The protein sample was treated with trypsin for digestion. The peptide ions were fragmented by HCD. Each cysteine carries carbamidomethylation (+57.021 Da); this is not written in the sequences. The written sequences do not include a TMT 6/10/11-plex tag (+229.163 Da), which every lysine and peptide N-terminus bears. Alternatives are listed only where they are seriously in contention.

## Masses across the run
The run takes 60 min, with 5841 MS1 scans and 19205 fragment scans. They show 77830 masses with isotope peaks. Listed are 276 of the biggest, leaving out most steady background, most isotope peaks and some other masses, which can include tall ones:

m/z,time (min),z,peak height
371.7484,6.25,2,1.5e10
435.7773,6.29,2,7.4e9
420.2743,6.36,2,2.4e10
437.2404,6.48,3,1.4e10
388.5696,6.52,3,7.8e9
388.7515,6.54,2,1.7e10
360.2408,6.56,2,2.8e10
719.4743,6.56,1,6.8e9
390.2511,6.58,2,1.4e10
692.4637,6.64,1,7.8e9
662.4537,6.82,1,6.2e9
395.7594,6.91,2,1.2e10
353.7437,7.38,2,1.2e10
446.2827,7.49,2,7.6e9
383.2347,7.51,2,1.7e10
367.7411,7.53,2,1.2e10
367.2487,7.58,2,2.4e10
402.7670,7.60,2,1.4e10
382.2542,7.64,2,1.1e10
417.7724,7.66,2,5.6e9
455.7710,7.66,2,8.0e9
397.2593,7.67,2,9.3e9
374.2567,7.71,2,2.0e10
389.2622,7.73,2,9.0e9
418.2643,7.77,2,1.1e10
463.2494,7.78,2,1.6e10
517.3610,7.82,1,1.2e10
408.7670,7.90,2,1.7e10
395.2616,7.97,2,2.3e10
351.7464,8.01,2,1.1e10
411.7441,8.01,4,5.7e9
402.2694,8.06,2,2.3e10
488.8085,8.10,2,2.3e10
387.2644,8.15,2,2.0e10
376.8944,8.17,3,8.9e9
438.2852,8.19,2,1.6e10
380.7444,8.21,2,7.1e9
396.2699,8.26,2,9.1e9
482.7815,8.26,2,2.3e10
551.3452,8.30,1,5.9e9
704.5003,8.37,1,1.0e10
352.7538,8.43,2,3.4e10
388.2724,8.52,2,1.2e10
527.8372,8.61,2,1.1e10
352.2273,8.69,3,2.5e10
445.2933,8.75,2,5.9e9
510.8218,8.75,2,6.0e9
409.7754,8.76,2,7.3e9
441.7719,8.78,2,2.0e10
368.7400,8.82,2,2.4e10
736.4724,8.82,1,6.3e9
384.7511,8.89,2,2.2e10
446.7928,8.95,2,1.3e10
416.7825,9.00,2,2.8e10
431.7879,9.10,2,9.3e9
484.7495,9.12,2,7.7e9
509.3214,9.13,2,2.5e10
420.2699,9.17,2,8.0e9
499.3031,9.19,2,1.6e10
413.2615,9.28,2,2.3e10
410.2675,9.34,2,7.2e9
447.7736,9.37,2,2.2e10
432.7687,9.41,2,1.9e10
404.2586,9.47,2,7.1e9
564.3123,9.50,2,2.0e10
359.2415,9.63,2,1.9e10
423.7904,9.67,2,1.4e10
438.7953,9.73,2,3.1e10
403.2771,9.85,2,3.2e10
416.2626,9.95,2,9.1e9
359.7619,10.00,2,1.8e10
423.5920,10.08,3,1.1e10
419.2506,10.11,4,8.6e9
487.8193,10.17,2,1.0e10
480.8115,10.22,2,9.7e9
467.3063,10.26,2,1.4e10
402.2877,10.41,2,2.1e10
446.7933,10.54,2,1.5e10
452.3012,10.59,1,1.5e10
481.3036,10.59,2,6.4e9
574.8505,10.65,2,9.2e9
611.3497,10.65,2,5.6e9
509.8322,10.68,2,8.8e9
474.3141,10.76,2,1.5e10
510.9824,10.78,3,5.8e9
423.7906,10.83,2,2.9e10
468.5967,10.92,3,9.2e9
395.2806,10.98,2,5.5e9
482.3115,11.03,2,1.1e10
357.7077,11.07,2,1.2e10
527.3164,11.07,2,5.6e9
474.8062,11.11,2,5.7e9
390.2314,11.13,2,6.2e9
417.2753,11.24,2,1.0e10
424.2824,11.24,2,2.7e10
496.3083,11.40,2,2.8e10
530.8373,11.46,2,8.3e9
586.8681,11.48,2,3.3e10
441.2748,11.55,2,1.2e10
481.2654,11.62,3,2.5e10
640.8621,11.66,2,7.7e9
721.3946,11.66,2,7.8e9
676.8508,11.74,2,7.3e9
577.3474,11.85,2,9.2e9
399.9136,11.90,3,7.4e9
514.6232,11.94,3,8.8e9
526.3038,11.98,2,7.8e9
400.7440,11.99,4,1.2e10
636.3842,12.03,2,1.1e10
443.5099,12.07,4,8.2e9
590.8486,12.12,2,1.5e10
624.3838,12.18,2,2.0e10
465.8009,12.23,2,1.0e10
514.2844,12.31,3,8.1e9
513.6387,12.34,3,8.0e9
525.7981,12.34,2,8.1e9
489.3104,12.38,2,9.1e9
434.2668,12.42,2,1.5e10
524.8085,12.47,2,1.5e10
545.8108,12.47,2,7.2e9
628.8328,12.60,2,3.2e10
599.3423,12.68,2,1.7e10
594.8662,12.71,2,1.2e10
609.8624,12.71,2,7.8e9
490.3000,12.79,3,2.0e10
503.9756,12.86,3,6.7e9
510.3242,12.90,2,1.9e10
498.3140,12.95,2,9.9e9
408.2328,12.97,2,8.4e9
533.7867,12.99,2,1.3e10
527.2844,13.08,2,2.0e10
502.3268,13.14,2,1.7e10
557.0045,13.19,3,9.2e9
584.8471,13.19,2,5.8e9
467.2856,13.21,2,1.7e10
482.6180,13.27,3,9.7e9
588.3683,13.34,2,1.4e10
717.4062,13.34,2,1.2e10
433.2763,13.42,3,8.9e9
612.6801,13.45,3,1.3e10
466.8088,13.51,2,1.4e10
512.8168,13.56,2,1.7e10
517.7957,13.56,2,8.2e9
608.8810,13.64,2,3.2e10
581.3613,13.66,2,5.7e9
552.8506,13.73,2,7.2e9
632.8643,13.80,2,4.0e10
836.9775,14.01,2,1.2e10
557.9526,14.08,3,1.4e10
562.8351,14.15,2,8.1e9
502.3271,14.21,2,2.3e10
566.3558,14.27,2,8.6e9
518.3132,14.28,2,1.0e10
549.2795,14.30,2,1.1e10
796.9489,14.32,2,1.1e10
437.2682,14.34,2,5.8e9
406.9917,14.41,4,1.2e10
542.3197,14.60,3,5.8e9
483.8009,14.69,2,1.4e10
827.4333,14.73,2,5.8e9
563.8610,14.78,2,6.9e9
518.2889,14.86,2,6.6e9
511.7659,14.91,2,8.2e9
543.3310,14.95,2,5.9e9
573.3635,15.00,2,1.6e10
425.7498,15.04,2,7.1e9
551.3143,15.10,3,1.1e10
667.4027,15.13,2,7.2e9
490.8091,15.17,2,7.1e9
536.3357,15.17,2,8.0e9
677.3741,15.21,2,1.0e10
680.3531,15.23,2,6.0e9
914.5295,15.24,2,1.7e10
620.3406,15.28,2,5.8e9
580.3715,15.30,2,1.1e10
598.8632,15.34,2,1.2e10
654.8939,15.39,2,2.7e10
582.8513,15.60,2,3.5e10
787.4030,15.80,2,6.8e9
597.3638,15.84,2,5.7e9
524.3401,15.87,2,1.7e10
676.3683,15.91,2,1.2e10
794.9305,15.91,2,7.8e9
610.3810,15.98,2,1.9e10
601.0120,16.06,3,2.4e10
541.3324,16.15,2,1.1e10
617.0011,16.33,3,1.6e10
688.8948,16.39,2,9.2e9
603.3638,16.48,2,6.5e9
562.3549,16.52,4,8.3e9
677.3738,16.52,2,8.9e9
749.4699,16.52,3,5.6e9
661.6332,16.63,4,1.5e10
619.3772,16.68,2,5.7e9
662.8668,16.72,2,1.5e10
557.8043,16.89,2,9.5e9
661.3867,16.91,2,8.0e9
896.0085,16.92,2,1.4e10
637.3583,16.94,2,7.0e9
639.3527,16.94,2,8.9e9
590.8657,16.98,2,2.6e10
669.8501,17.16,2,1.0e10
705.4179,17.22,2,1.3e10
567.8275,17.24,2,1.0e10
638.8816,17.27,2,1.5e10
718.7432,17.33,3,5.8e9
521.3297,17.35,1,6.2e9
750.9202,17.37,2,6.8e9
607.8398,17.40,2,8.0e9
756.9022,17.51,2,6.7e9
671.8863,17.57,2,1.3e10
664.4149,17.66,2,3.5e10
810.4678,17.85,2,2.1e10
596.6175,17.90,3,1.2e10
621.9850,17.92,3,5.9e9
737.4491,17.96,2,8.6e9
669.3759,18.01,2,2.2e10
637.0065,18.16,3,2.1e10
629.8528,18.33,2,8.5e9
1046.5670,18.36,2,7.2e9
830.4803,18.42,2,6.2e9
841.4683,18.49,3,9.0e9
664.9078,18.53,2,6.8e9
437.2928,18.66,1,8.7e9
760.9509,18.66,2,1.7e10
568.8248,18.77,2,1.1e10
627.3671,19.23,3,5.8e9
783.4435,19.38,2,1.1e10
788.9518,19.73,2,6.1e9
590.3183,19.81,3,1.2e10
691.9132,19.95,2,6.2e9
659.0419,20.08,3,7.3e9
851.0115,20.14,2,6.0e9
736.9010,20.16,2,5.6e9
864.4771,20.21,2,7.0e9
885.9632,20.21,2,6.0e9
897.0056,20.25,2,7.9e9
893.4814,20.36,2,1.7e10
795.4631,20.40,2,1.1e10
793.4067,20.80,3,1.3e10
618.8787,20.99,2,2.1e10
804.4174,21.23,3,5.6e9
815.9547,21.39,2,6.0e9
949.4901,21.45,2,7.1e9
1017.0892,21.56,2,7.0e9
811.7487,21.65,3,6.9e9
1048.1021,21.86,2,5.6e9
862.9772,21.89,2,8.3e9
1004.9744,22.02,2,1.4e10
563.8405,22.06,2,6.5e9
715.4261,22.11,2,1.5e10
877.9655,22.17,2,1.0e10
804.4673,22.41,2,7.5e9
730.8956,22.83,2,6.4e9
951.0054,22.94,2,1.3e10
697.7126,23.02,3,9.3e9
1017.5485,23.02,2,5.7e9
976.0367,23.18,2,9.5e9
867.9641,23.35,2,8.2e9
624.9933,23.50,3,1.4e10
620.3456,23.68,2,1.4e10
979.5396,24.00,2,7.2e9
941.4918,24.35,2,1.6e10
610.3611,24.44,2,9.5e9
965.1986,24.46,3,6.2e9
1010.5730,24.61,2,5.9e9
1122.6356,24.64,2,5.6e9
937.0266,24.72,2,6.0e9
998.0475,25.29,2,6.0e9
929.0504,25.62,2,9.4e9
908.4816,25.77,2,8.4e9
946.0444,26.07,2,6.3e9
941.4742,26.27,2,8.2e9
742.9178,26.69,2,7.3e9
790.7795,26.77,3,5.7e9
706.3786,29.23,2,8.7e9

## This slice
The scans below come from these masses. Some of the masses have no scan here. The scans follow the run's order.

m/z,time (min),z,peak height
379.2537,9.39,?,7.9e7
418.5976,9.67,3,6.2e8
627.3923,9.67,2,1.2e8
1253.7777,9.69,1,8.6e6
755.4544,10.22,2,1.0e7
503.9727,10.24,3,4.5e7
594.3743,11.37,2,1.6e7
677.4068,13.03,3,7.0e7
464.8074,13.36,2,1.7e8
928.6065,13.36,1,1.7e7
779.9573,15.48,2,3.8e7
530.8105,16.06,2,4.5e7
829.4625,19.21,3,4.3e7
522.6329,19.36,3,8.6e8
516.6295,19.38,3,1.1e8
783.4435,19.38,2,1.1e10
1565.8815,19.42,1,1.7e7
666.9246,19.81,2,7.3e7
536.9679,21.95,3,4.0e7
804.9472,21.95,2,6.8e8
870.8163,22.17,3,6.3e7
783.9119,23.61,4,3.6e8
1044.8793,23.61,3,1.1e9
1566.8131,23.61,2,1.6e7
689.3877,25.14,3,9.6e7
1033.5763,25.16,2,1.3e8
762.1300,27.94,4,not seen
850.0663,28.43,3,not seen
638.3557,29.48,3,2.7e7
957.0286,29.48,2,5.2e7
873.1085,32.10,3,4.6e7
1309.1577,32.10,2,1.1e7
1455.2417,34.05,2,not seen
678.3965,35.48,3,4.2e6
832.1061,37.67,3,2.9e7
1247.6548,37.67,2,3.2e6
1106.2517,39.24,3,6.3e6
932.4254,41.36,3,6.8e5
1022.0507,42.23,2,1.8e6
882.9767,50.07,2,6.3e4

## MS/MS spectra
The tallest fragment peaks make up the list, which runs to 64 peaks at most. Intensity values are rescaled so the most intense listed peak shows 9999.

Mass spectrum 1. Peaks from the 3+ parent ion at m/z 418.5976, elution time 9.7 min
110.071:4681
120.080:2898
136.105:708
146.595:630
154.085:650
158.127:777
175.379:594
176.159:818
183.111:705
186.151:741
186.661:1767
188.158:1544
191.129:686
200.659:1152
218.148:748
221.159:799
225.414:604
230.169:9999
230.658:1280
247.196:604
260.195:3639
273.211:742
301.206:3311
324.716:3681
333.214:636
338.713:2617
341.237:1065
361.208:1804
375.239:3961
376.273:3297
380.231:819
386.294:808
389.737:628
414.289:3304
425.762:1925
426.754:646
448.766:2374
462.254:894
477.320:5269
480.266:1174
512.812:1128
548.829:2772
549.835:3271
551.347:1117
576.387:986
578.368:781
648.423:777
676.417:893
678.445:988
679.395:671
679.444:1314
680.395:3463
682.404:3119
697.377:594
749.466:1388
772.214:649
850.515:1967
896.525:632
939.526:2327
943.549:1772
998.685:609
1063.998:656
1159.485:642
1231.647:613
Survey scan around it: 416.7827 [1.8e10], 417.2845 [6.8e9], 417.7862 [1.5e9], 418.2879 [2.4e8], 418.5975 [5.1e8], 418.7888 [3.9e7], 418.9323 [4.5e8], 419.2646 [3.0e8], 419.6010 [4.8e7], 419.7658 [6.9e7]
Assignments: y1+ at 376.273; y2+ at 477.320; y3+ at 578.368; b1+ at 301.206; b2+ at 414.289; b4+ at 676.417; a1+ at 273.211; a2+ at 386.294; a4+ at 648.423; intact tag at 230.169
Sequence: AIVYTTK
Confidence: secure

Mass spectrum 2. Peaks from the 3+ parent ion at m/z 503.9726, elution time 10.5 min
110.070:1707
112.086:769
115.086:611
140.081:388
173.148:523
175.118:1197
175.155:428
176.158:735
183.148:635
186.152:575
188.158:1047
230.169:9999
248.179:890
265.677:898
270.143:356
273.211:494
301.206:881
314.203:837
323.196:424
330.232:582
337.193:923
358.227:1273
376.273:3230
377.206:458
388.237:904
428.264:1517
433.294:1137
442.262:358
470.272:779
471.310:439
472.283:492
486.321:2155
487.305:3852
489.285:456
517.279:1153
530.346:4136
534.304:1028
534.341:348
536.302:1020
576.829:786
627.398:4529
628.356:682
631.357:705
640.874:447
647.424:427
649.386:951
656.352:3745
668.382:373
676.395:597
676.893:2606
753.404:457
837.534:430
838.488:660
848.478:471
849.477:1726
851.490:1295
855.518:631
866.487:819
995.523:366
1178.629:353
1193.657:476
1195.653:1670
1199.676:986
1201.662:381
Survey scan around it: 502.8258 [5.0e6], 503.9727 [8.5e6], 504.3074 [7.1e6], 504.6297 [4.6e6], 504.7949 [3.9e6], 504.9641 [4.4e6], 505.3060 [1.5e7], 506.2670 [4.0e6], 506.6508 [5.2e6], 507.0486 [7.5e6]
Assignments: y1+ at 376.273; y2+ at 433.294; y3+ at 530.346; y3++ at 265.677; y4+ at 627.398; y4++ at 314.203; y6+ at 837.534; b1+ at 301.206; b2+ at 388.237; b3+ at 517.279; b4++ at 337.193; b6++ at 442.262; b4-NH3+ at 656.352; b5-NH3+ at 753.404; b5-NH3++ at 377.206; b6-NH3+ at 866.487; a1+ at 273.211; a3+ at 489.285; imm R-NH3 at 112.086; intact tag at 230.169
Sequence: ASERPLPPGK
Confidence: secure

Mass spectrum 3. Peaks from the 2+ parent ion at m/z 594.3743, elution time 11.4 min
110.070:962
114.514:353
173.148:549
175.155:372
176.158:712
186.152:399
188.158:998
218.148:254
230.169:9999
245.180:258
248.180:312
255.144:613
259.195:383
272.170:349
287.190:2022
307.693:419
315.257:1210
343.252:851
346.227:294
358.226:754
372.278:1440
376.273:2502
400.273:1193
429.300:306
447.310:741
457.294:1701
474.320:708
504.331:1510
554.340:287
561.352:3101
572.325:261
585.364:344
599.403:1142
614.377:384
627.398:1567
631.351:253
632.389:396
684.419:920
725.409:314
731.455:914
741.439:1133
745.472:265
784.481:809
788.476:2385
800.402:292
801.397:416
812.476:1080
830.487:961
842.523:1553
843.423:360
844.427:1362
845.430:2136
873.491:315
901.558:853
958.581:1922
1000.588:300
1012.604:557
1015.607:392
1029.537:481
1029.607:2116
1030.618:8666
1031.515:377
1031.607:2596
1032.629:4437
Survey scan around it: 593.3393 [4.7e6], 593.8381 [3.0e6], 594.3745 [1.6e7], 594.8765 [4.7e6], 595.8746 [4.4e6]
Assignments: y1+ at 376.273; y2+ at 504.331; y3+ at 561.352; y5+ at 788.476; y6+ at 901.558; b1+ at 287.190; b2+ at 400.273; b4+ at 627.398; b5+ at 684.419; b6+ at 812.476; a1+ at 259.195; a2+ at 372.278; a4+ at 599.403; a6+ at 784.481; p-H2O++ at 585.364; intact tag at 230.169
Sequence: GILNGQK
Confidence: uncertain
Competing matches: GLNNLAK (outside chance)
The fragments do not clearly separate these candidates.

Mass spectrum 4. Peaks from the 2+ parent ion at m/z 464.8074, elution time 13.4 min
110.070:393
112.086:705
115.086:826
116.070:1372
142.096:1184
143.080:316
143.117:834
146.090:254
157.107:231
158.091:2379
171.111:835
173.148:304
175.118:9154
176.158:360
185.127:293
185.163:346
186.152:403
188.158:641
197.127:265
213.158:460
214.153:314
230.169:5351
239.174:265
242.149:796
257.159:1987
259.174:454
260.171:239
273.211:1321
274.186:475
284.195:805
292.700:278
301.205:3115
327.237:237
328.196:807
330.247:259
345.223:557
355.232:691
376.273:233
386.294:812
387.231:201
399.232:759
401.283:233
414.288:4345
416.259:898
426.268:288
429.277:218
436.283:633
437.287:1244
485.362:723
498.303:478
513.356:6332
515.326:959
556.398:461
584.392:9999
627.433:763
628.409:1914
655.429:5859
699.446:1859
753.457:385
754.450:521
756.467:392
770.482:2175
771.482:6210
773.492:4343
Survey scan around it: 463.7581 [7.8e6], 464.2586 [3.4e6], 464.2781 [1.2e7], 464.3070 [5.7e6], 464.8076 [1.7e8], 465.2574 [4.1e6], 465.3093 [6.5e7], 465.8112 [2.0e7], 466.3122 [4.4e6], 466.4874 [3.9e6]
Assignments: y1+ at 175.118; y2+ at 274.186; y3+ at 345.223; y4+ at 416.259; y5+ at 515.326; y6+ at 628.409; b1+ at 301.205; b2+ at 414.288; b3+ at 513.356; b4+ at 584.392; b5+ at 655.429; y1-H2O+ at 157.107; y1-NH3+ at 158.091; y2-NH3+ at 257.159; y3-NH3+ at 328.196; y4-NH3+ at 399.232; y5-NH3+ at 498.303; a1+ at 273.211; a2+ at 386.294; a3+ at 485.362; a4+ at 556.398; a5+ at 627.433; internal-AA-CO at 115.086; internal-AA at 143.080; internal-VA-CO at 143.117; internal-VA at 171.111; internal-LV-CO at 185.163; internal-LV at 213.158; internal-VAA at 242.149; internal-LVA at 284.195; internal-LVAA at 355.232; imm R-NH3 at 112.086; intact tag at 230.169
Sequence: ALVAAVR
Confidence: secure

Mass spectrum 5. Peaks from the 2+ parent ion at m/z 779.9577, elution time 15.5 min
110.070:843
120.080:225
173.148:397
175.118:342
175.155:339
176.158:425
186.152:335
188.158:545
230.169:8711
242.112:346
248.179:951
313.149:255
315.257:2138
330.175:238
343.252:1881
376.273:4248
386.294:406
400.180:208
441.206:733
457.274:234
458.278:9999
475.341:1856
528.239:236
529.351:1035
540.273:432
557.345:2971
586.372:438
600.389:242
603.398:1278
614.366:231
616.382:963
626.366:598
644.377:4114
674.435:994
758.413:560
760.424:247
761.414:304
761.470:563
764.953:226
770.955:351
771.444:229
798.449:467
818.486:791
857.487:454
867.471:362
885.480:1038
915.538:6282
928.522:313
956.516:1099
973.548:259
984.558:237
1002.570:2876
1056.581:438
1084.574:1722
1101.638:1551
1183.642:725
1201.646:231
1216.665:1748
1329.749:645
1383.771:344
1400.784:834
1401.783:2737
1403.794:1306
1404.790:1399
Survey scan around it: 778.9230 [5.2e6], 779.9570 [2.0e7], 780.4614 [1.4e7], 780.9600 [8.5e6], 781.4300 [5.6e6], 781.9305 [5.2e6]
Assignments: nothing assigned
Sequence: unknown

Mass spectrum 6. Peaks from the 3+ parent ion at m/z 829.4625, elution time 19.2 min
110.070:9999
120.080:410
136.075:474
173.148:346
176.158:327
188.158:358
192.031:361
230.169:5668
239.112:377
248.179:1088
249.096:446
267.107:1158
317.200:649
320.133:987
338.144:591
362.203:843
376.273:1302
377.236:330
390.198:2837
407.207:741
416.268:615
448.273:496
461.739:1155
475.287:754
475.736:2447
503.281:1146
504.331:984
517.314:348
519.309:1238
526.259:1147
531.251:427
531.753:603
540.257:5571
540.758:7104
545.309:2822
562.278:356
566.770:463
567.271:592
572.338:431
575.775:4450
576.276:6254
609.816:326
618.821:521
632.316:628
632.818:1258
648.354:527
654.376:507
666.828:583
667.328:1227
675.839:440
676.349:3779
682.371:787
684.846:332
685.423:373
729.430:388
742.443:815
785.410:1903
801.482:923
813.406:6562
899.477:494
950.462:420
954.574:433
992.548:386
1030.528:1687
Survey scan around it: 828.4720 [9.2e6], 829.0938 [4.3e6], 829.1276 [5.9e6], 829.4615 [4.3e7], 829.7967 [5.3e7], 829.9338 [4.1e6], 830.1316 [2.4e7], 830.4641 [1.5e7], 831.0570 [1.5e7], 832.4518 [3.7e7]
Assignments: y1+ at 376.273; y2+ at 504.331; y7+ at 1030.528; y14++ at 992.548; b1+ at 390.198; b2+ at 503.281; b6+ at 899.477; a1+ at 362.203; a2+ at 475.287; a3+ at 572.338; intact tag at 230.169
Sequence: CIPALDSLKPANEDQK
Confidence: probable

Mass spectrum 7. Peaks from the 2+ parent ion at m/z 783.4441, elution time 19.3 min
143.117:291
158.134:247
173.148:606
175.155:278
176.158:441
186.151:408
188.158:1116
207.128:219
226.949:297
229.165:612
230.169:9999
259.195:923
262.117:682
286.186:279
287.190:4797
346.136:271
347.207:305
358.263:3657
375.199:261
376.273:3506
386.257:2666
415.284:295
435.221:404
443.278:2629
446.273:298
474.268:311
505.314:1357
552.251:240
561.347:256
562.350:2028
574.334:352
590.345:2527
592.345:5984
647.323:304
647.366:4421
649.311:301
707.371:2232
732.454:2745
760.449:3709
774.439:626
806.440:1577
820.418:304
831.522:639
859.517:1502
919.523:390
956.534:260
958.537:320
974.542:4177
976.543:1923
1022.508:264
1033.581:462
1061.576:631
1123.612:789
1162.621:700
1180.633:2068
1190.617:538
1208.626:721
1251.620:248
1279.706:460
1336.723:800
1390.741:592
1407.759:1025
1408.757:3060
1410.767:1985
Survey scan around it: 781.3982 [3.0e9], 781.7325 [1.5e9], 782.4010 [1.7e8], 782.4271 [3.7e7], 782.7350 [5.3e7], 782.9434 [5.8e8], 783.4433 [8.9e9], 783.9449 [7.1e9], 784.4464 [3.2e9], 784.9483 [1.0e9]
Assignments: y1+ at 376.273; y2+ at 505.314; y3+ at 592.345; y4+ at 707.371; y5+ at 806.440; y6+ at 919.523; y7+ at 976.543; y8+ at 1123.612; y9+ at 1180.633; y10+ at 1279.706; b1+ at 287.190; b2+ at 386.257; b3+ at 443.278; b4+ at 590.345; b5+ at 647.366; b6+ at 760.449; b7+ at 859.517; b8+ at 974.542; b9+ at 1061.576; b10+ at 1190.617; y3-H2O+ at 574.334; y7-H2O+ at 958.537; y9-H2O+ at 1162.621; b8-H2O+ at 956.534; a1+ at 259.195; a2+ at 358.263; a3+ at 415.284; a4+ at 562.350; a6+ at 732.454; a7+ at 831.522; a9+ at 1033.581; p-H2O++ at 774.439; internal-GFG at 262.117; internal-GFGL at 375.199; intact tag at 230.169
Sequence: GVGFGLVDSEK
Confidence: secure

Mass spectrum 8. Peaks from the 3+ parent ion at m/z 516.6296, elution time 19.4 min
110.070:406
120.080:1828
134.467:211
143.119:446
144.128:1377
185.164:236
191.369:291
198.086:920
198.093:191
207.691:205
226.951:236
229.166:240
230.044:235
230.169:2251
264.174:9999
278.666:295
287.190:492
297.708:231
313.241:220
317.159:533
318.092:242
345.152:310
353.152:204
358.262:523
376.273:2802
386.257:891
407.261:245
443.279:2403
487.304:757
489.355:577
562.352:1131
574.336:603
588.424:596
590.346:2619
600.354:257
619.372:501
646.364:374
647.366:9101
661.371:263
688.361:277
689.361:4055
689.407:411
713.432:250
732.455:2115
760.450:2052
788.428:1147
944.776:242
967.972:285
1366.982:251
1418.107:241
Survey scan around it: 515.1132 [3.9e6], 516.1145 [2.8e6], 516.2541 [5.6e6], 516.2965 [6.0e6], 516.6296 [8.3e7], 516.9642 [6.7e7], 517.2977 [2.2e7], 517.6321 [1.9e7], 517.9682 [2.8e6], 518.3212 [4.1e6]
Compared with scan 7, the neutral mass is about 18.01 Da lighter. Shared peaks include scan 7's b1+, b2+, b3+, b4+, b5+, b6+ and y1+. Shifted by that mass: that scan's y2+ to 487.304, y3+ to 574.336, y4+ to 689.361, y5+ to 788.428.
Assignments: y1+ at 376.273; y2+ at 487.304; y3+ at 574.336; y4+ at 689.361; y5+ at 788.428; b1+ at 287.190; b2+ at 386.257; b3+ at 443.279; b4+ at 590.346; b5+ at 647.366; b6+ at 760.450; y3-H2O++ at 278.666; a2+ at 358.262; a4+ at 562.352; a5+ at 619.372; a6+ at 732.455; imm F at 120.080; intact tag at 230.169
Sequence: GVGFGLVDSE[Dehydrated]K
Confidence: uncertain
Competing matches: GVGFGLVDS[Dehydrated]EK (outside chance)
Positional isomers that this scan does not fully resolve.

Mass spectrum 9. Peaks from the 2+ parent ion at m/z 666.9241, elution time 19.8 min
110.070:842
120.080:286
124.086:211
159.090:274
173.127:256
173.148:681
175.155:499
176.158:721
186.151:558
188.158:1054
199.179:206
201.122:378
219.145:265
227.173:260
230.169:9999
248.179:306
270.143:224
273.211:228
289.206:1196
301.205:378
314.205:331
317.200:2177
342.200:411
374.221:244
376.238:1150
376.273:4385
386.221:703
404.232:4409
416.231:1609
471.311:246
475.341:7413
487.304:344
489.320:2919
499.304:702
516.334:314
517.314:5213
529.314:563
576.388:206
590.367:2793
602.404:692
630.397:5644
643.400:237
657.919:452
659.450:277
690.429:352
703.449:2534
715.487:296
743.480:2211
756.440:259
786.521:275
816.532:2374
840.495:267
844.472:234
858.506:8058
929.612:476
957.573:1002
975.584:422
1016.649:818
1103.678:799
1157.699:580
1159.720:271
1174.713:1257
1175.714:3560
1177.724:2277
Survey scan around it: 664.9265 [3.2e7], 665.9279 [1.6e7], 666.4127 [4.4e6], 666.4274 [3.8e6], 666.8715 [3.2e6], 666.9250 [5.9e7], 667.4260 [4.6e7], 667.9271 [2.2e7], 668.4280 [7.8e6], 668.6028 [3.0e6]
Assignments: y1+ at 376.273; y2+ at 475.341; y3+ at 590.367; y4+ at 703.449; y5+ at 816.532; y6+ at 929.612; y7+ at 1016.649; b1+ at 317.200; b2+ at 404.232; b3+ at 517.314; b4+ at 630.397; b5+ at 743.480; b6+ at 858.506; b7+ at 957.573; b2-H2O+ at 386.221; b3-H2O+ at 499.304; b6-H2O+ at 840.495; a1+ at 289.206; a2+ at 376.238; a3+ at 489.320; a4+ at 602.404; a5+ at 715.487; p-H2O++ at 657.919; internal-SI-CO at 173.127; internal-IL-CO at 199.179; internal-SI at 201.122; internal-IL at 227.173; internal-SIL at 314.205; internal-LLD at 342.200; intact tag at 230.169
Sequence: SSILLDVK
Confidence: secure

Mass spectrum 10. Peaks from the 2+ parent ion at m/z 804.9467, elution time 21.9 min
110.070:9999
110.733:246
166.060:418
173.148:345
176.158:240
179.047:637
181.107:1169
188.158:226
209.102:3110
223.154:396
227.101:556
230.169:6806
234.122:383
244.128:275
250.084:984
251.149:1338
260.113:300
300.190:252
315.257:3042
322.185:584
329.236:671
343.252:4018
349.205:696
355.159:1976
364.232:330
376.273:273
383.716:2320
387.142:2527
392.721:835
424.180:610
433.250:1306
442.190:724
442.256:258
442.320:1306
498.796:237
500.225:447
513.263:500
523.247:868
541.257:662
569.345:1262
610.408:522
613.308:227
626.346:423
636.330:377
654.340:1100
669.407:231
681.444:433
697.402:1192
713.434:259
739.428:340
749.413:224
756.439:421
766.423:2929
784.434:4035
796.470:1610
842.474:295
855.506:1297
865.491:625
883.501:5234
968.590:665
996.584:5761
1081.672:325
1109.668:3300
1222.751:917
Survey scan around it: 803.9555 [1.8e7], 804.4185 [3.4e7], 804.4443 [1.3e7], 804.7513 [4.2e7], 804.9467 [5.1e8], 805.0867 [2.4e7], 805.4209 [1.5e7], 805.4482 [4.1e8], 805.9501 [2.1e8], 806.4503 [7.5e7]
Assignments: y1+ at 179.047; y2+ at 250.084; y3+ at 387.142; y4+ at 500.225; y5+ at 613.308; b1+ at 343.252; b3+ at 569.345; b4+ at 697.402; b5+ at 784.434; b6+ at 883.501; b7+ at 996.584; b8+ at 1109.668; b9+ at 1222.751; b5-H2O+ at 766.423; b6-H2O+ at 865.491; a1+ at 315.257; a4+ at 669.407; a5+ at 756.439; a6+ at 855.506; a7+ at 968.590; a8+ at 1081.672; internal-HA-CO at 181.107; internal-HA at 209.102; internal-LH-CO at 223.154; internal-PE at 227.101; internal-LH at 251.149; internal-SVL at 300.190; internal-LHA at 322.185; internal-PEQ at 355.159; internal-LLH at 364.232; internal-PEQS at 442.190; internal-PEQSV at 541.257; internal-PEQSVL at 654.340; imm H at 110.070; intact tag at 230.169
Sequence: IPEQSVLLLHAC
Confidence: secure

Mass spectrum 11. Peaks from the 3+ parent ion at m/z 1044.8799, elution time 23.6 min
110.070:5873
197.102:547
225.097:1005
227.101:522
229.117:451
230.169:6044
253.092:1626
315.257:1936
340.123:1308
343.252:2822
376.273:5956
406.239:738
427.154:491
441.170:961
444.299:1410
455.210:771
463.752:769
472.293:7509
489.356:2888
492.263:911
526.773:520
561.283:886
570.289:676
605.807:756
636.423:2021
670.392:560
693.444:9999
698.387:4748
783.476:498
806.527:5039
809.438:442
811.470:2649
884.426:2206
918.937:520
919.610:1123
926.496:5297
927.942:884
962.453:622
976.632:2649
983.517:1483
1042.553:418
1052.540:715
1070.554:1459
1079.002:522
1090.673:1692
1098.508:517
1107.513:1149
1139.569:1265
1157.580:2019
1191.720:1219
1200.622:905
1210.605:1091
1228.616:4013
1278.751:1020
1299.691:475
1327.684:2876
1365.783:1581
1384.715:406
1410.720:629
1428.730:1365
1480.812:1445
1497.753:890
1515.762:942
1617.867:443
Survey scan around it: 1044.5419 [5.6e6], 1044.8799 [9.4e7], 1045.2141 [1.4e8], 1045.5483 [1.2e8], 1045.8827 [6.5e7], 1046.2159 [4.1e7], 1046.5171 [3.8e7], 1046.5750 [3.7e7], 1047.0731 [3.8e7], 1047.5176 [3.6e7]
Assignments: y1+ at 376.273; y2+ at 489.356; y3+ at 636.423; y4+ at 693.444; y5+ at 806.527; y6+ at 919.610; y7+ at 976.632; y8+ at 1090.673; y9+ at 1191.720; y10+ at 1278.751; y11+ at 1365.783; y12+ at 1480.812; y13+ at 1617.867; y13++ at 809.438; b1+ at 343.252; b2+ at 472.293; b4+ at 698.387; b5+ at 811.470; b6+ at 926.496; b7+ at 983.517; b8+ at 1070.554; b9+ at 1157.580; b10+ at 1228.616; b11+ at 1327.684; b12+ at 1428.730; b13+ at 1515.762; b15++ at 884.426; b16++ at 927.942; b19++ at 1079.002; b20++ at 1107.513; b8-H2O+ at 1052.540; b9-H2O+ at 1139.569; b10-H2O+ at 1210.605; b12-H2O+ at 1410.720; b13-H2O+ at 1497.753; b16-H2O++ at 918.937; b17-H2O++ at 962.453; b20-H2O++ at 1098.508; a1+ at 315.257; a2+ at 444.299; a4+ at 670.392; a5+ at 783.476; a8+ at 1042.553; a10+ at 1200.622; a11+ at 1299.691; internal-SH-CO at 197.102; internal-SH at 225.097; internal-EP at 227.101; internal-LD at 229.117; internal-HD at 253.092; internal-SHD at 340.123; internal-SHDS at 427.154; internal-TSHD at 441.170; internal-PELD at 455.210; imm H at 110.070; intact tag at 230.169
Sequence: IEPELDGSSAVTSHDSSTNGLIGFIK
Confidence: secure

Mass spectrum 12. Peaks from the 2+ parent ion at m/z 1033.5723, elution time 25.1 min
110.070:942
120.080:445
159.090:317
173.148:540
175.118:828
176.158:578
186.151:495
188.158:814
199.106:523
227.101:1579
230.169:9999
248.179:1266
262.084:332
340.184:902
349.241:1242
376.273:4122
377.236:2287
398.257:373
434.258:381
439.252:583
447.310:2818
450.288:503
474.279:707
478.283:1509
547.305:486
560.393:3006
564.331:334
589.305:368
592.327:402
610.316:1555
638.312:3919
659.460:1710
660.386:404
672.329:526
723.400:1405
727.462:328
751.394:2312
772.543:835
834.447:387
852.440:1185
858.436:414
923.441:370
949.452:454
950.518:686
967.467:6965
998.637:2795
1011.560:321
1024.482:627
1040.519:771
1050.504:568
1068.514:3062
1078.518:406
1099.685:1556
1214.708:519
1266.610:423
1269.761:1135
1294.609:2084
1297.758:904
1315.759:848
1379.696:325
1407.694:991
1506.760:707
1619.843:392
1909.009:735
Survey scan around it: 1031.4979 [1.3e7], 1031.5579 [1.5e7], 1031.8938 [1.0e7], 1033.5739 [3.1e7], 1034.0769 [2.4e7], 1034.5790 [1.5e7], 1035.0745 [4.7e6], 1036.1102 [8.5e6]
Assignments: y1+ at 376.273; y2+ at 447.310; y3+ at 560.393; y4+ at 659.460; y5+ at 772.543; y7+ at 998.637; y8+ at 1099.685; y9+ at 1214.708; y10+ at 1315.759; b1+ at 377.236; b2+ at 478.283; b3+ at 638.312; b4+ at 751.394; b5+ at 852.440; b6+ at 967.467; b7+ at 1068.514; b9+ at 1294.609; b10+ at 1407.694; b11+ at 1506.760; b12+ at 1619.843; y10-H2O+ at 1297.758; b6-H2O+ at 949.452; b7-H2O+ at 1050.504; a1+ at 349.241; a2+ at 450.288; a3+ at 610.316; a4+ at 723.400; a7+ at 1040.519; a9+ at 1266.610; a10+ at 1379.696; internal-TP at 199.106; internal-PE at 227.101; internal-TC at 262.084; internal-PEI at 340.184; internal-PEIV at 439.252; imm F at 120.080; intact tag at 230.169
Sequence: FTCITDTPEIVLAK
Confidence: secure

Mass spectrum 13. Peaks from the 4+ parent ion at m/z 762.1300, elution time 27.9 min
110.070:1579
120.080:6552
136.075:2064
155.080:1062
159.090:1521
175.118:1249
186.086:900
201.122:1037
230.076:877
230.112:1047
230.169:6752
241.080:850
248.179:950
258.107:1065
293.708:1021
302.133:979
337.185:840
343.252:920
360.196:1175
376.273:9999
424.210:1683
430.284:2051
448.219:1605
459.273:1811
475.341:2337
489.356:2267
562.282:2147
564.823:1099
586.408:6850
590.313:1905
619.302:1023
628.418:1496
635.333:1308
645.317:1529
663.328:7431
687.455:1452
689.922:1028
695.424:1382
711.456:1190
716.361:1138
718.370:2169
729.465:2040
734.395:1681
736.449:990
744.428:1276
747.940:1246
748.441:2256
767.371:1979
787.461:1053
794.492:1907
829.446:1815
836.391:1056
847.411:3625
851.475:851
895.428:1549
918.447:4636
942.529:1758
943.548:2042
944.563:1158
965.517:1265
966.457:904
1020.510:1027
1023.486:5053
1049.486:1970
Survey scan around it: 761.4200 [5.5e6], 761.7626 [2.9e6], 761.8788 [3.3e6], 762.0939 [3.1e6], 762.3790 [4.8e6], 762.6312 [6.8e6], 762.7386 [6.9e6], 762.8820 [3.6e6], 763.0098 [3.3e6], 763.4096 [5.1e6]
Assignments: y1+ at 376.273; y2+ at 489.356; y3+ at 586.408; y3++ at 293.708; y4+ at 687.455; b2+ at 459.273; b3+ at 590.313; b4+ at 718.370; b5+ at 847.411; b6+ at 918.447; b7+ at 1049.486; internal-VSD at 302.133; imm F at 120.080; intact tag at 230.169
Sequence: TQMQEAMTQEVSDVFSDTTTPIK
Confidence: probable

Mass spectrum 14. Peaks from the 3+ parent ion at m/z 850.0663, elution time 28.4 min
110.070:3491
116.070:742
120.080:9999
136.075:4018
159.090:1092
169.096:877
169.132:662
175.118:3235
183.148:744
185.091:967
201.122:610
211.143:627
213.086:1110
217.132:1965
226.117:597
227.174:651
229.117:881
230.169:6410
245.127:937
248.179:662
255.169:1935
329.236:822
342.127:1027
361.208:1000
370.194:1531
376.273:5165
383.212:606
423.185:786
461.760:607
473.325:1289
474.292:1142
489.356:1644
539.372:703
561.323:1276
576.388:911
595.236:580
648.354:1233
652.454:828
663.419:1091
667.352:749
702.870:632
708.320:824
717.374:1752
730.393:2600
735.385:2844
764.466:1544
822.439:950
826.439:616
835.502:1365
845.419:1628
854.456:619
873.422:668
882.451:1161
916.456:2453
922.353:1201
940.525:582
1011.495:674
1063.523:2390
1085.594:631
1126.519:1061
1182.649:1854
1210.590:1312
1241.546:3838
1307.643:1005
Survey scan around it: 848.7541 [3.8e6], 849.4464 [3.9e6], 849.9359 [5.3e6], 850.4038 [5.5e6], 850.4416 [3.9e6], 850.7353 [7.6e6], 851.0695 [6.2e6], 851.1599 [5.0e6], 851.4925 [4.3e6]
Assignments: y1+ at 175.118; y3+ at 383.212; y6+ at 730.393; y7+ at 845.419; y8+ at 916.456; y9+ at 1063.523; y10+ at 1210.590; y11+ at 1307.643; b1+ at 361.208; b2+ at 474.292; b3+ at 561.323; b4+ at 648.354; b5+ at 735.385; b6+ at 882.451; b7+ at 1011.495; b8+ at 1126.519; b9+ at 1241.546; b5-H2O+ at 717.374; a6+ at 854.456; internal-DP-CO at 185.091; internal-LS at 201.122; internal-DP at 213.086; internal-PF-CO at 217.132; internal-PF at 245.127; imm H at 110.070; imm F at 120.080; intact tag at 230.169
Sequence: MLSSSFEDDPFFADSFLAHR
Confidence: secure

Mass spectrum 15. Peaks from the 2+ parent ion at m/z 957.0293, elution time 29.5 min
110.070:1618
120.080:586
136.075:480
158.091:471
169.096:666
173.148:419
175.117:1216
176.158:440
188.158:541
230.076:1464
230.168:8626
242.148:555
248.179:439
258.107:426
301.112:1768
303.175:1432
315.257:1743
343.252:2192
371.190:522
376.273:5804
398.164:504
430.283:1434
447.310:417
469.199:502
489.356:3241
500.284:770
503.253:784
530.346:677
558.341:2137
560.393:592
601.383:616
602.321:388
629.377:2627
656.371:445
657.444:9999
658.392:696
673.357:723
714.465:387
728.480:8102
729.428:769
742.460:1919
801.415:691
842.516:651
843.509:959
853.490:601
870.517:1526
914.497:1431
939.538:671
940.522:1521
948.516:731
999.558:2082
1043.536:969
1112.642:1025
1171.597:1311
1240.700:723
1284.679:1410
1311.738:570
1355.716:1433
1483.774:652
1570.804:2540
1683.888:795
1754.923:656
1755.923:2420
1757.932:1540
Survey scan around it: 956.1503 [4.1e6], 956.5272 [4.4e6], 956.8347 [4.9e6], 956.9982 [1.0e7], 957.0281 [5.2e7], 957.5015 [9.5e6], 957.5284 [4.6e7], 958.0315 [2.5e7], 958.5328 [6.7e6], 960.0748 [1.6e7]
Assignments: y1+ at 175.117; y3+ at 303.175; y5+ at 503.253; y6+ at 602.321; y7+ at 673.357; y8+ at 801.415; y9+ at 914.497; y10+ at 1043.536; y11+ at 1171.597; y12+ at 1284.679; y13+ at 1355.716; y14+ at 1483.774; y15+ at 1570.804; b1+ at 343.252; b2+ at 430.283; b3+ at 558.341; b4+ at 629.377; b5+ at 742.460; b6+ at 870.517; b7+ at 999.558; b8+ at 1112.642; b9+ at 1240.700; b10+ at 1311.738; y1-NH3+ at 158.091; b6-NH3+ at 853.490; a1+ at 315.257; a3+ at 530.346; a4+ at 601.383; a5+ at 714.465; p-NH3++ at 948.516; internal-AVA at 242.148; internal-EAG at 258.107; internal-LQE at 371.190; intact tag at 230.168
Sequence: LSQALQELQAVAEAGR
Confidence: secure

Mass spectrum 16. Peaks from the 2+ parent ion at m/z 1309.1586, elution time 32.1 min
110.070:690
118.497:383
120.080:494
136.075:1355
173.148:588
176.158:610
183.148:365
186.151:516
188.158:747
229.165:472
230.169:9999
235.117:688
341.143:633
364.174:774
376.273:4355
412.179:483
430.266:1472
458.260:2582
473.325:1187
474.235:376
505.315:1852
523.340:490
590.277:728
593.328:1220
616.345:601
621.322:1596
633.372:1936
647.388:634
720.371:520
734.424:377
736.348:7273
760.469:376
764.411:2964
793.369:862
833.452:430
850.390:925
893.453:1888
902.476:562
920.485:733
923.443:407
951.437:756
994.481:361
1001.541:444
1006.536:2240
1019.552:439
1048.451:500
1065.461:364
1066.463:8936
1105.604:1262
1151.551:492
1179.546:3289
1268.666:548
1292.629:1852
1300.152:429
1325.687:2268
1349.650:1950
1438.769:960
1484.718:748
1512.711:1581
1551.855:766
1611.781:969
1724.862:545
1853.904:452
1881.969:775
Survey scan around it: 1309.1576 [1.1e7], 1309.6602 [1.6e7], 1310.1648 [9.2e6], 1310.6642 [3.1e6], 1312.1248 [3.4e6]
Assignments: y1+ at 376.273; y2+ at 505.315; y3+ at 633.372; y4+ at 764.411; y5+ at 893.453; y6+ at 1006.536; y7+ at 1105.604; y8+ at 1268.666; y9+ at 1325.687; y10+ at 1438.769; y11+ at 1551.855; y15+ at 1881.969; b2+ at 458.260; b3+ at 621.322; b4+ at 736.348; b5+ at 793.369; b6+ at 850.390; b7+ at 951.437; b8+ at 1066.463; b9+ at 1179.546; b10+ at 1292.629; b11+ at 1349.650; b12+ at 1512.711; b13+ at 1611.781; b14+ at 1724.862; b15+ at 1853.904; y3-NH3+ at 616.345; b8-H2O+ at 1048.451; a2+ at 430.266; a3+ at 593.328; a7+ at 923.443; a9+ at 1151.551; a12+ at 1484.718; p-H2O++ at 1300.152; imm Y at 136.075; intact tag at 230.169
Sequence: PMYDGGTDIIGYVLEMQEK
Confidence: secure

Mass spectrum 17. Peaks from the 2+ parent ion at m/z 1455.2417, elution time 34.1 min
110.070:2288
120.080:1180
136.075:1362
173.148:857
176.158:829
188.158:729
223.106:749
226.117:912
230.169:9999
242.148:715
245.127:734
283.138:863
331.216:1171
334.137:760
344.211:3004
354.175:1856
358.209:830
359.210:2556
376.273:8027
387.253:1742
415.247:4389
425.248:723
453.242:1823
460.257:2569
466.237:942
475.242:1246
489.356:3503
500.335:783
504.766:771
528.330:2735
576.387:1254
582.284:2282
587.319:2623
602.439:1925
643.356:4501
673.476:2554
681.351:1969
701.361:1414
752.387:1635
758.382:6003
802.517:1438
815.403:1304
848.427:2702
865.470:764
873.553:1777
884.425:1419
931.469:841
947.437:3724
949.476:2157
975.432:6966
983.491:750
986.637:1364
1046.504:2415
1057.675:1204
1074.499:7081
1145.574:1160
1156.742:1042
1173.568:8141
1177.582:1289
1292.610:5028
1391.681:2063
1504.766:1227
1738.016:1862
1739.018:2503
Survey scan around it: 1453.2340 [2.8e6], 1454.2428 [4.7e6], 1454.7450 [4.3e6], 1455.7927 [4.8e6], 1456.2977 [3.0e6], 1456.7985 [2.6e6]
Assignments: y1+ at 376.273; y2+ at 489.356; y3+ at 576.387; b1+ at 359.210; b3+ at 587.319; a1+ at 331.216; intact tag at 230.169
Sequence: ELDLSNN[Deamidated]CMGDTGVLQLLESLK via the M+1 peak
Confidence: outside chance
Competing matches: ELDLSN[Deamidated]NCMGDTGVLQLLESLK via the M+1 peak (outside chance); ELDLSNNCMGDTGVLQ[Deamidated]LLESLK via the M+1 peak (outside chance)

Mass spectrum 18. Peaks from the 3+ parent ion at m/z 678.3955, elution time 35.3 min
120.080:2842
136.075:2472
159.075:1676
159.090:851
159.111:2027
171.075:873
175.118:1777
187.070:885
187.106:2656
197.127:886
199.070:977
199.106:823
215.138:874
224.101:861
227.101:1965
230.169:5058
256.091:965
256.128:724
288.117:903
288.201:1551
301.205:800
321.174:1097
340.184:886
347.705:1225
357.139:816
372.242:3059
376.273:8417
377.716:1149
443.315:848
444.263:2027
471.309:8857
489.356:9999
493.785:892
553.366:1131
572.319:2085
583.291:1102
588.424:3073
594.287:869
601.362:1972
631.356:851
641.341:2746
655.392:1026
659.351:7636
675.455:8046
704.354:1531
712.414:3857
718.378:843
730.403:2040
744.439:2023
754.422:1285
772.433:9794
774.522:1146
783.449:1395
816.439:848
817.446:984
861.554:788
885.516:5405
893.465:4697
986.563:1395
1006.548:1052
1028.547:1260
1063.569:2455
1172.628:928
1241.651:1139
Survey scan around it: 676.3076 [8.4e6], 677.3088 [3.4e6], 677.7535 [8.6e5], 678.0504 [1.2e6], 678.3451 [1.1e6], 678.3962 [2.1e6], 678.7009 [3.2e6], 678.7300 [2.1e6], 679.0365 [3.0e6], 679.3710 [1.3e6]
Assignments: y1+ at 376.273; y2+ at 489.356; y3+ at 588.424; y4+ at 675.455; y5+ at 774.522; y6+ at 861.554; b2+ at 444.263; b3+ at 572.319; b4+ at 659.351; b5+ at 772.433; b6+ at 885.516; b7+ at 986.563; b9+ at 1172.628; b4-H2O+ at 641.341; b5-H2O+ at 754.422; b10-H2O+ at 1241.651; a4+ at 631.356; a5+ at 744.439; internal-TG at 159.075; internal-SV-CO at 159.111; internal-GE at 187.070; internal-SV at 187.106; internal-LT-H2O at 197.127; internal-LT at 215.138; internal-TGE at 288.117; intact tag at 230.169
Sequence: VDQSILTGESVSVIK
Confidence: secure

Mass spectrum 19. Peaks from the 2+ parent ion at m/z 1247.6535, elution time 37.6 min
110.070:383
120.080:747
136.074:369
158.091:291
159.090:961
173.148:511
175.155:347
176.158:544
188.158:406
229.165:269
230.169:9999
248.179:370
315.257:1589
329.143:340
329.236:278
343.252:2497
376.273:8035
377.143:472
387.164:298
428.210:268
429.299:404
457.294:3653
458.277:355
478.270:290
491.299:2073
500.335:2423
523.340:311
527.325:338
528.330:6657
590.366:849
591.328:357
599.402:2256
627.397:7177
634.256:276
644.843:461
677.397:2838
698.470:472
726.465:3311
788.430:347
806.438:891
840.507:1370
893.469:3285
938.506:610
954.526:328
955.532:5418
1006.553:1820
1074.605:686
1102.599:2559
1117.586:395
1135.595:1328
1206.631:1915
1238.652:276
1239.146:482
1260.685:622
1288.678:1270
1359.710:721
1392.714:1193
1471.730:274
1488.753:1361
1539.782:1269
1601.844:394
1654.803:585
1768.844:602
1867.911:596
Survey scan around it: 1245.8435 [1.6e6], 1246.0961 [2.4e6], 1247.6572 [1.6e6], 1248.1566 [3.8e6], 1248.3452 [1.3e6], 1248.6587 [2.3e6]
Assignments: y1+ at 376.273; y2+ at 491.299; y3+ at 590.366; y4+ at 677.397; y5+ at 806.438; y6+ at 893.469; y7+ at 1006.553; y8+ at 1135.595; y9+ at 1206.631; y10+ at 1392.714; y11+ at 1539.782; y12+ at 1654.803; y13+ at 1768.844; y14+ at 1867.911; b1+ at 343.252; b2+ at 457.294; b3+ at 528.330; b4+ at 627.397; b5+ at 726.465; b6+ at 840.507; b7+ at 955.532; b8+ at 1102.599; b9+ at 1288.678; b10+ at 1359.710; b11+ at 1488.753; b12+ at 1601.844; y5-H2O+ at 788.430; y8-H2O+ at 1117.586; b7-NH3+ at 938.506; b11-NH3+ at 1471.730; a1+ at 315.257; a2+ at 429.299; a3+ at 500.335; a4+ at 599.402; a5+ at 698.470; a8+ at 1074.605; a9+ at 1260.685; p-H2O++ at 1238.652; p-NH3++ at 1239.146; internal-VND at 329.143; internal-NDF at 377.143; internal-WAE at 387.164; internal-VVND at 428.210; imm F at 120.080; imm W at 159.090; intact tag at 230.169
Sequence: LNAVVNDFWAEISESVDK
Confidence: secure

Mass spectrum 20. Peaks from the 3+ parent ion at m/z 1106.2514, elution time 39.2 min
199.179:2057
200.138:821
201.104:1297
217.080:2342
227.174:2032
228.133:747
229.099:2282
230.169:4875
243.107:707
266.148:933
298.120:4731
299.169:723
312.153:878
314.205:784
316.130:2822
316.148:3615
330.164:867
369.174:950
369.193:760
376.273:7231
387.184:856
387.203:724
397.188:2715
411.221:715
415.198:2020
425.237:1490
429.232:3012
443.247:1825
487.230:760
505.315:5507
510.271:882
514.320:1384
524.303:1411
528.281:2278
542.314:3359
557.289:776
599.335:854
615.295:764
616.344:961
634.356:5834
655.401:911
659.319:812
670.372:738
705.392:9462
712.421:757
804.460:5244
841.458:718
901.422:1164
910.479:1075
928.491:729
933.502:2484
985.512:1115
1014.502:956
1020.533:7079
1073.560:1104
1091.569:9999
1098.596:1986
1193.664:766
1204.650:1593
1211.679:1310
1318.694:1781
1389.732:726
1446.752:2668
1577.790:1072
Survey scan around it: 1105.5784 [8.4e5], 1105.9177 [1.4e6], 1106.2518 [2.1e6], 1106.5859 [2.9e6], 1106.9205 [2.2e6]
Assignments: y1+ at 376.273; y2+ at 505.315; y3+ at 634.356; y4+ at 705.392; y5+ at 804.460; y6+ at 933.502; y7+ at 1020.533; y8+ at 1091.569; y9+ at 1204.650; y10+ at 1318.694; y11+ at 1389.732; y12+ at 1446.752; y13+ at 1577.790; b8++ at 542.314; y3-H2O+ at 616.344; y8-H2O+ at 1073.560; internal-NI-CO at 200.138; internal-SE at 217.080; internal-NI at 228.133; internal-GAN at 243.107; internal-ANI at 299.169; internal-SEV at 316.148; internal-ASEV at 387.184; internal-GIPM[Oxidation] at 415.198; intact tag at 230.169
Sequence: EVIGERLGIPM[Oxidation]SVLMGANIASEVAEEK
Confidence: favoured
Competing matches: EVIGERLGIP[Oxidation]MSVLMGANIASEVAEEK (outside chance); EVIGERLGIPMSVLM[Oxidation]GANIASEVAEEK (outside chance)
Positional isomers that this scan does not fully resolve.

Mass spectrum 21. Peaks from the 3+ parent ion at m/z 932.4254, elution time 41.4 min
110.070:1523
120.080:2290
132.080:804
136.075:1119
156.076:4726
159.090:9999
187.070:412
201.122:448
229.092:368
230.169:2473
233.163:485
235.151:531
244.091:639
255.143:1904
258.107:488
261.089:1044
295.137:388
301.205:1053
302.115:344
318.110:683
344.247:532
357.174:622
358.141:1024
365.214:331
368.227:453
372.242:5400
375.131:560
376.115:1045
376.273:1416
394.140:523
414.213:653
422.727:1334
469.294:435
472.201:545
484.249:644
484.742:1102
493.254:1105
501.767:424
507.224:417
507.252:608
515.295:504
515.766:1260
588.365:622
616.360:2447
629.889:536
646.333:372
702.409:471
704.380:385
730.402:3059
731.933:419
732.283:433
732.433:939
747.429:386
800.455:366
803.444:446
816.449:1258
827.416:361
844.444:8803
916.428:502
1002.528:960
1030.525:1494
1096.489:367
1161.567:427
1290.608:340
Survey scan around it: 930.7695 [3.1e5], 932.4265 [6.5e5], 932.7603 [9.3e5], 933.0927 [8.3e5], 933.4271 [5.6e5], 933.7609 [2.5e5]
Assignments: y1+ at 156.076; y2+ at 255.143; y3+ at 368.227; y4+ at 515.295; y5+ at 646.333; b1+ at 301.205; b2+ at 372.242; b3+ at 469.294; b4+ at 616.360; b5+ at 730.402; b6+ at 844.444; b7+ at 1030.525; b8+ at 1161.567; b9+ at 1290.608; b6-NH3+ at 827.416; a2+ at 344.247; a4+ at 588.365; a5+ at 702.409; a6+ at 816.449; a7+ at 1002.528; internal-EG at 187.070; internal-NN at 229.092; internal-QD at 244.091; internal-EGA at 258.107; internal-ME at 261.089; internal-MEG at 318.110; internal-DLQ at 357.174; internal-QDM at 375.131; internal-MED at 376.115; internal-DMF at 394.140; internal-DLQD at 472.201; internal-DMFI at 507.224; imm H at 110.070; imm F at 120.080; imm W at 159.090; intact tag at 230.169
Sequence: AAPFNNWMEGAMEDLQDMFIVH
Confidence: secure

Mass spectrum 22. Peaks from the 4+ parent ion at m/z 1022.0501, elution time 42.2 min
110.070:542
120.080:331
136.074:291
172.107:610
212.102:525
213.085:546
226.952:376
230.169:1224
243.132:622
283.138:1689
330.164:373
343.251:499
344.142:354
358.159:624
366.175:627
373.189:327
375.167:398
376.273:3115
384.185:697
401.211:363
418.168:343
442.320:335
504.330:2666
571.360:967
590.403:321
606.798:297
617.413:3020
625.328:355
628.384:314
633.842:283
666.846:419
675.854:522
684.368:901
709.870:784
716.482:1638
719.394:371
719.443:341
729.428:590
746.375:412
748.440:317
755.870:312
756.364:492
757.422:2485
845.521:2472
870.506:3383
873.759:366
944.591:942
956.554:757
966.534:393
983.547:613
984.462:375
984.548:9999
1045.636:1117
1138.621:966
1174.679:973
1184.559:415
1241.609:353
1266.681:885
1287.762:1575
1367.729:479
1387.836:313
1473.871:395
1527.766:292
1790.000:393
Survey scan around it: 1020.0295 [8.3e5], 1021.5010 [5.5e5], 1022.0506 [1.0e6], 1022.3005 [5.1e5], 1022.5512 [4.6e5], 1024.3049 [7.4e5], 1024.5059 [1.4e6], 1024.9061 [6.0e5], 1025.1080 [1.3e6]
Assignments: y1+ at 376.273; y2+ at 504.330; y3+ at 617.413; y4+ at 716.482; y5+ at 845.521; y6+ at 944.591; y7+ at 1045.636; y8+ at 1174.679; y9+ at 1287.762; y11+ at 1473.871; y15+ at 1790.000; b1+ at 343.251; b2+ at 442.320; b3+ at 571.360; b4+ at 628.384; b5+ at 757.422; b6+ at 870.506; b7+ at 984.548; b9+ at 1138.621; b10+ at 1266.681; b11+ at 1367.729; b12+ at 1527.766; b7-H2O+ at 966.534; a5+ at 729.428; a7+ at 956.554; internal-NP at 212.102; internal-EI at 243.132; internal-PGQ at 283.138; internal-ETV at 330.164; internal-EDV at 344.142; internal-IED at 358.159; internal-CLV at 373.189; internal-TCL at 375.167; internal-PGQT at 384.185; intact tag at 230.169
Sequence: LVEGEINPGQTCLVIEDVVTSGASVLETVEVLQK via the M+1 peak
Confidence: secure

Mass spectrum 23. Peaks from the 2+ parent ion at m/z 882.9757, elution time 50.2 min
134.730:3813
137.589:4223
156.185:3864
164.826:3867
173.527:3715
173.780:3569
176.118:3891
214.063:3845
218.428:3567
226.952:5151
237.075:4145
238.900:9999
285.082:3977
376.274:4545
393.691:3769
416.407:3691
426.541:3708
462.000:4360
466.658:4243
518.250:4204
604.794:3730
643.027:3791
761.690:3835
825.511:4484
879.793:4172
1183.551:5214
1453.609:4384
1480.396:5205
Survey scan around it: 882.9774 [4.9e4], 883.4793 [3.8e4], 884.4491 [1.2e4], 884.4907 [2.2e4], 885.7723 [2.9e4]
Assignments: nothing assigned
Sequence: unknown

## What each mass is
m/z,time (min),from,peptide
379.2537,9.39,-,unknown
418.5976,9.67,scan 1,AIVYTTK
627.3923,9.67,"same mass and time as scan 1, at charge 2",AIVYTTK
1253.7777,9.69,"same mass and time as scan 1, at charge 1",AIVYTTK
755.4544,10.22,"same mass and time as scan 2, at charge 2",ASERPLPPGK
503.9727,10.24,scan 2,ASERPLPPGK
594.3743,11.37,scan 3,GILNGQK (only a guess)
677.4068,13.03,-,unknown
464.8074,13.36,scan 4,ALVAAVR
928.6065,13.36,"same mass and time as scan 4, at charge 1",ALVAAVR
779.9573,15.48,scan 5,unknown
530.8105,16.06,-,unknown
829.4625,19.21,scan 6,CIPALDSLKPANEDQK
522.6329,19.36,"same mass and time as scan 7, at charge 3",GVGFGLVDSEK
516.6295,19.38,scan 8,GVGFGLVDSE[Dehydrated]K (site uncertain)
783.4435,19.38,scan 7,GVGFGLVDSEK
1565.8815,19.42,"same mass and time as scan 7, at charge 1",GVGFGLVDSEK
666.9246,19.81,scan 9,SSILLDVK
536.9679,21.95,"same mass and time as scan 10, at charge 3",IPEQSVLLLHAC
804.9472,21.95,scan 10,IPEQSVLLLHAC
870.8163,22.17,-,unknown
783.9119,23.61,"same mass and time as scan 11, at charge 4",IEPELDGSSAVTSHDSSTNGLIGFIK
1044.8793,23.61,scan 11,IEPELDGSSAVTSHDSSTNGLIGFIK
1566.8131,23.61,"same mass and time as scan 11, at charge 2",IEPELDGSSAVTSHDSSTNGLIGFIK
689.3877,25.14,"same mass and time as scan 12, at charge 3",FTCITDTPEIVLAK
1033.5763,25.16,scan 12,FTCITDTPEIVLAK
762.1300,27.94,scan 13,TQMQEAMTQEVSDVFSDTTTPIK
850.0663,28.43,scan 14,MLSSSFEDDPFFADSFLAHR
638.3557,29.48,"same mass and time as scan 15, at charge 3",LSQALQELQAVAEAGR
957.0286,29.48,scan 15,LSQALQELQAVAEAGR
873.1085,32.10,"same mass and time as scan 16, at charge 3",PMYDGGTDIIGYVLEMQEK
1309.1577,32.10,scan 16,PMYDGGTDIIGYVLEMQEK
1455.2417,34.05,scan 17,ELDLSNN[Deamidated]CMGDTGVLQLLESLK via the M+1 peak (only a guess)
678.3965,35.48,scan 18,VDQSILTGESVSVIK
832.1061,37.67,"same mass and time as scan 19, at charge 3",LNAVVNDFWAEISESVDK
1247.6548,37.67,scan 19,LNAVVNDFWAEISESVDK
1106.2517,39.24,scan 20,EVIGERLGIPM[Oxidation]SVLMGANIASEVAEEK (site uncertain)
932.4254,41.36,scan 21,AAPFNNWMEGAMEDLQDMFIVH
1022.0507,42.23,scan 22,LVEGEINPGQTCLVIEDVVTSGASVLETVEVLQK via the M+1 peak
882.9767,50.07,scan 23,unknown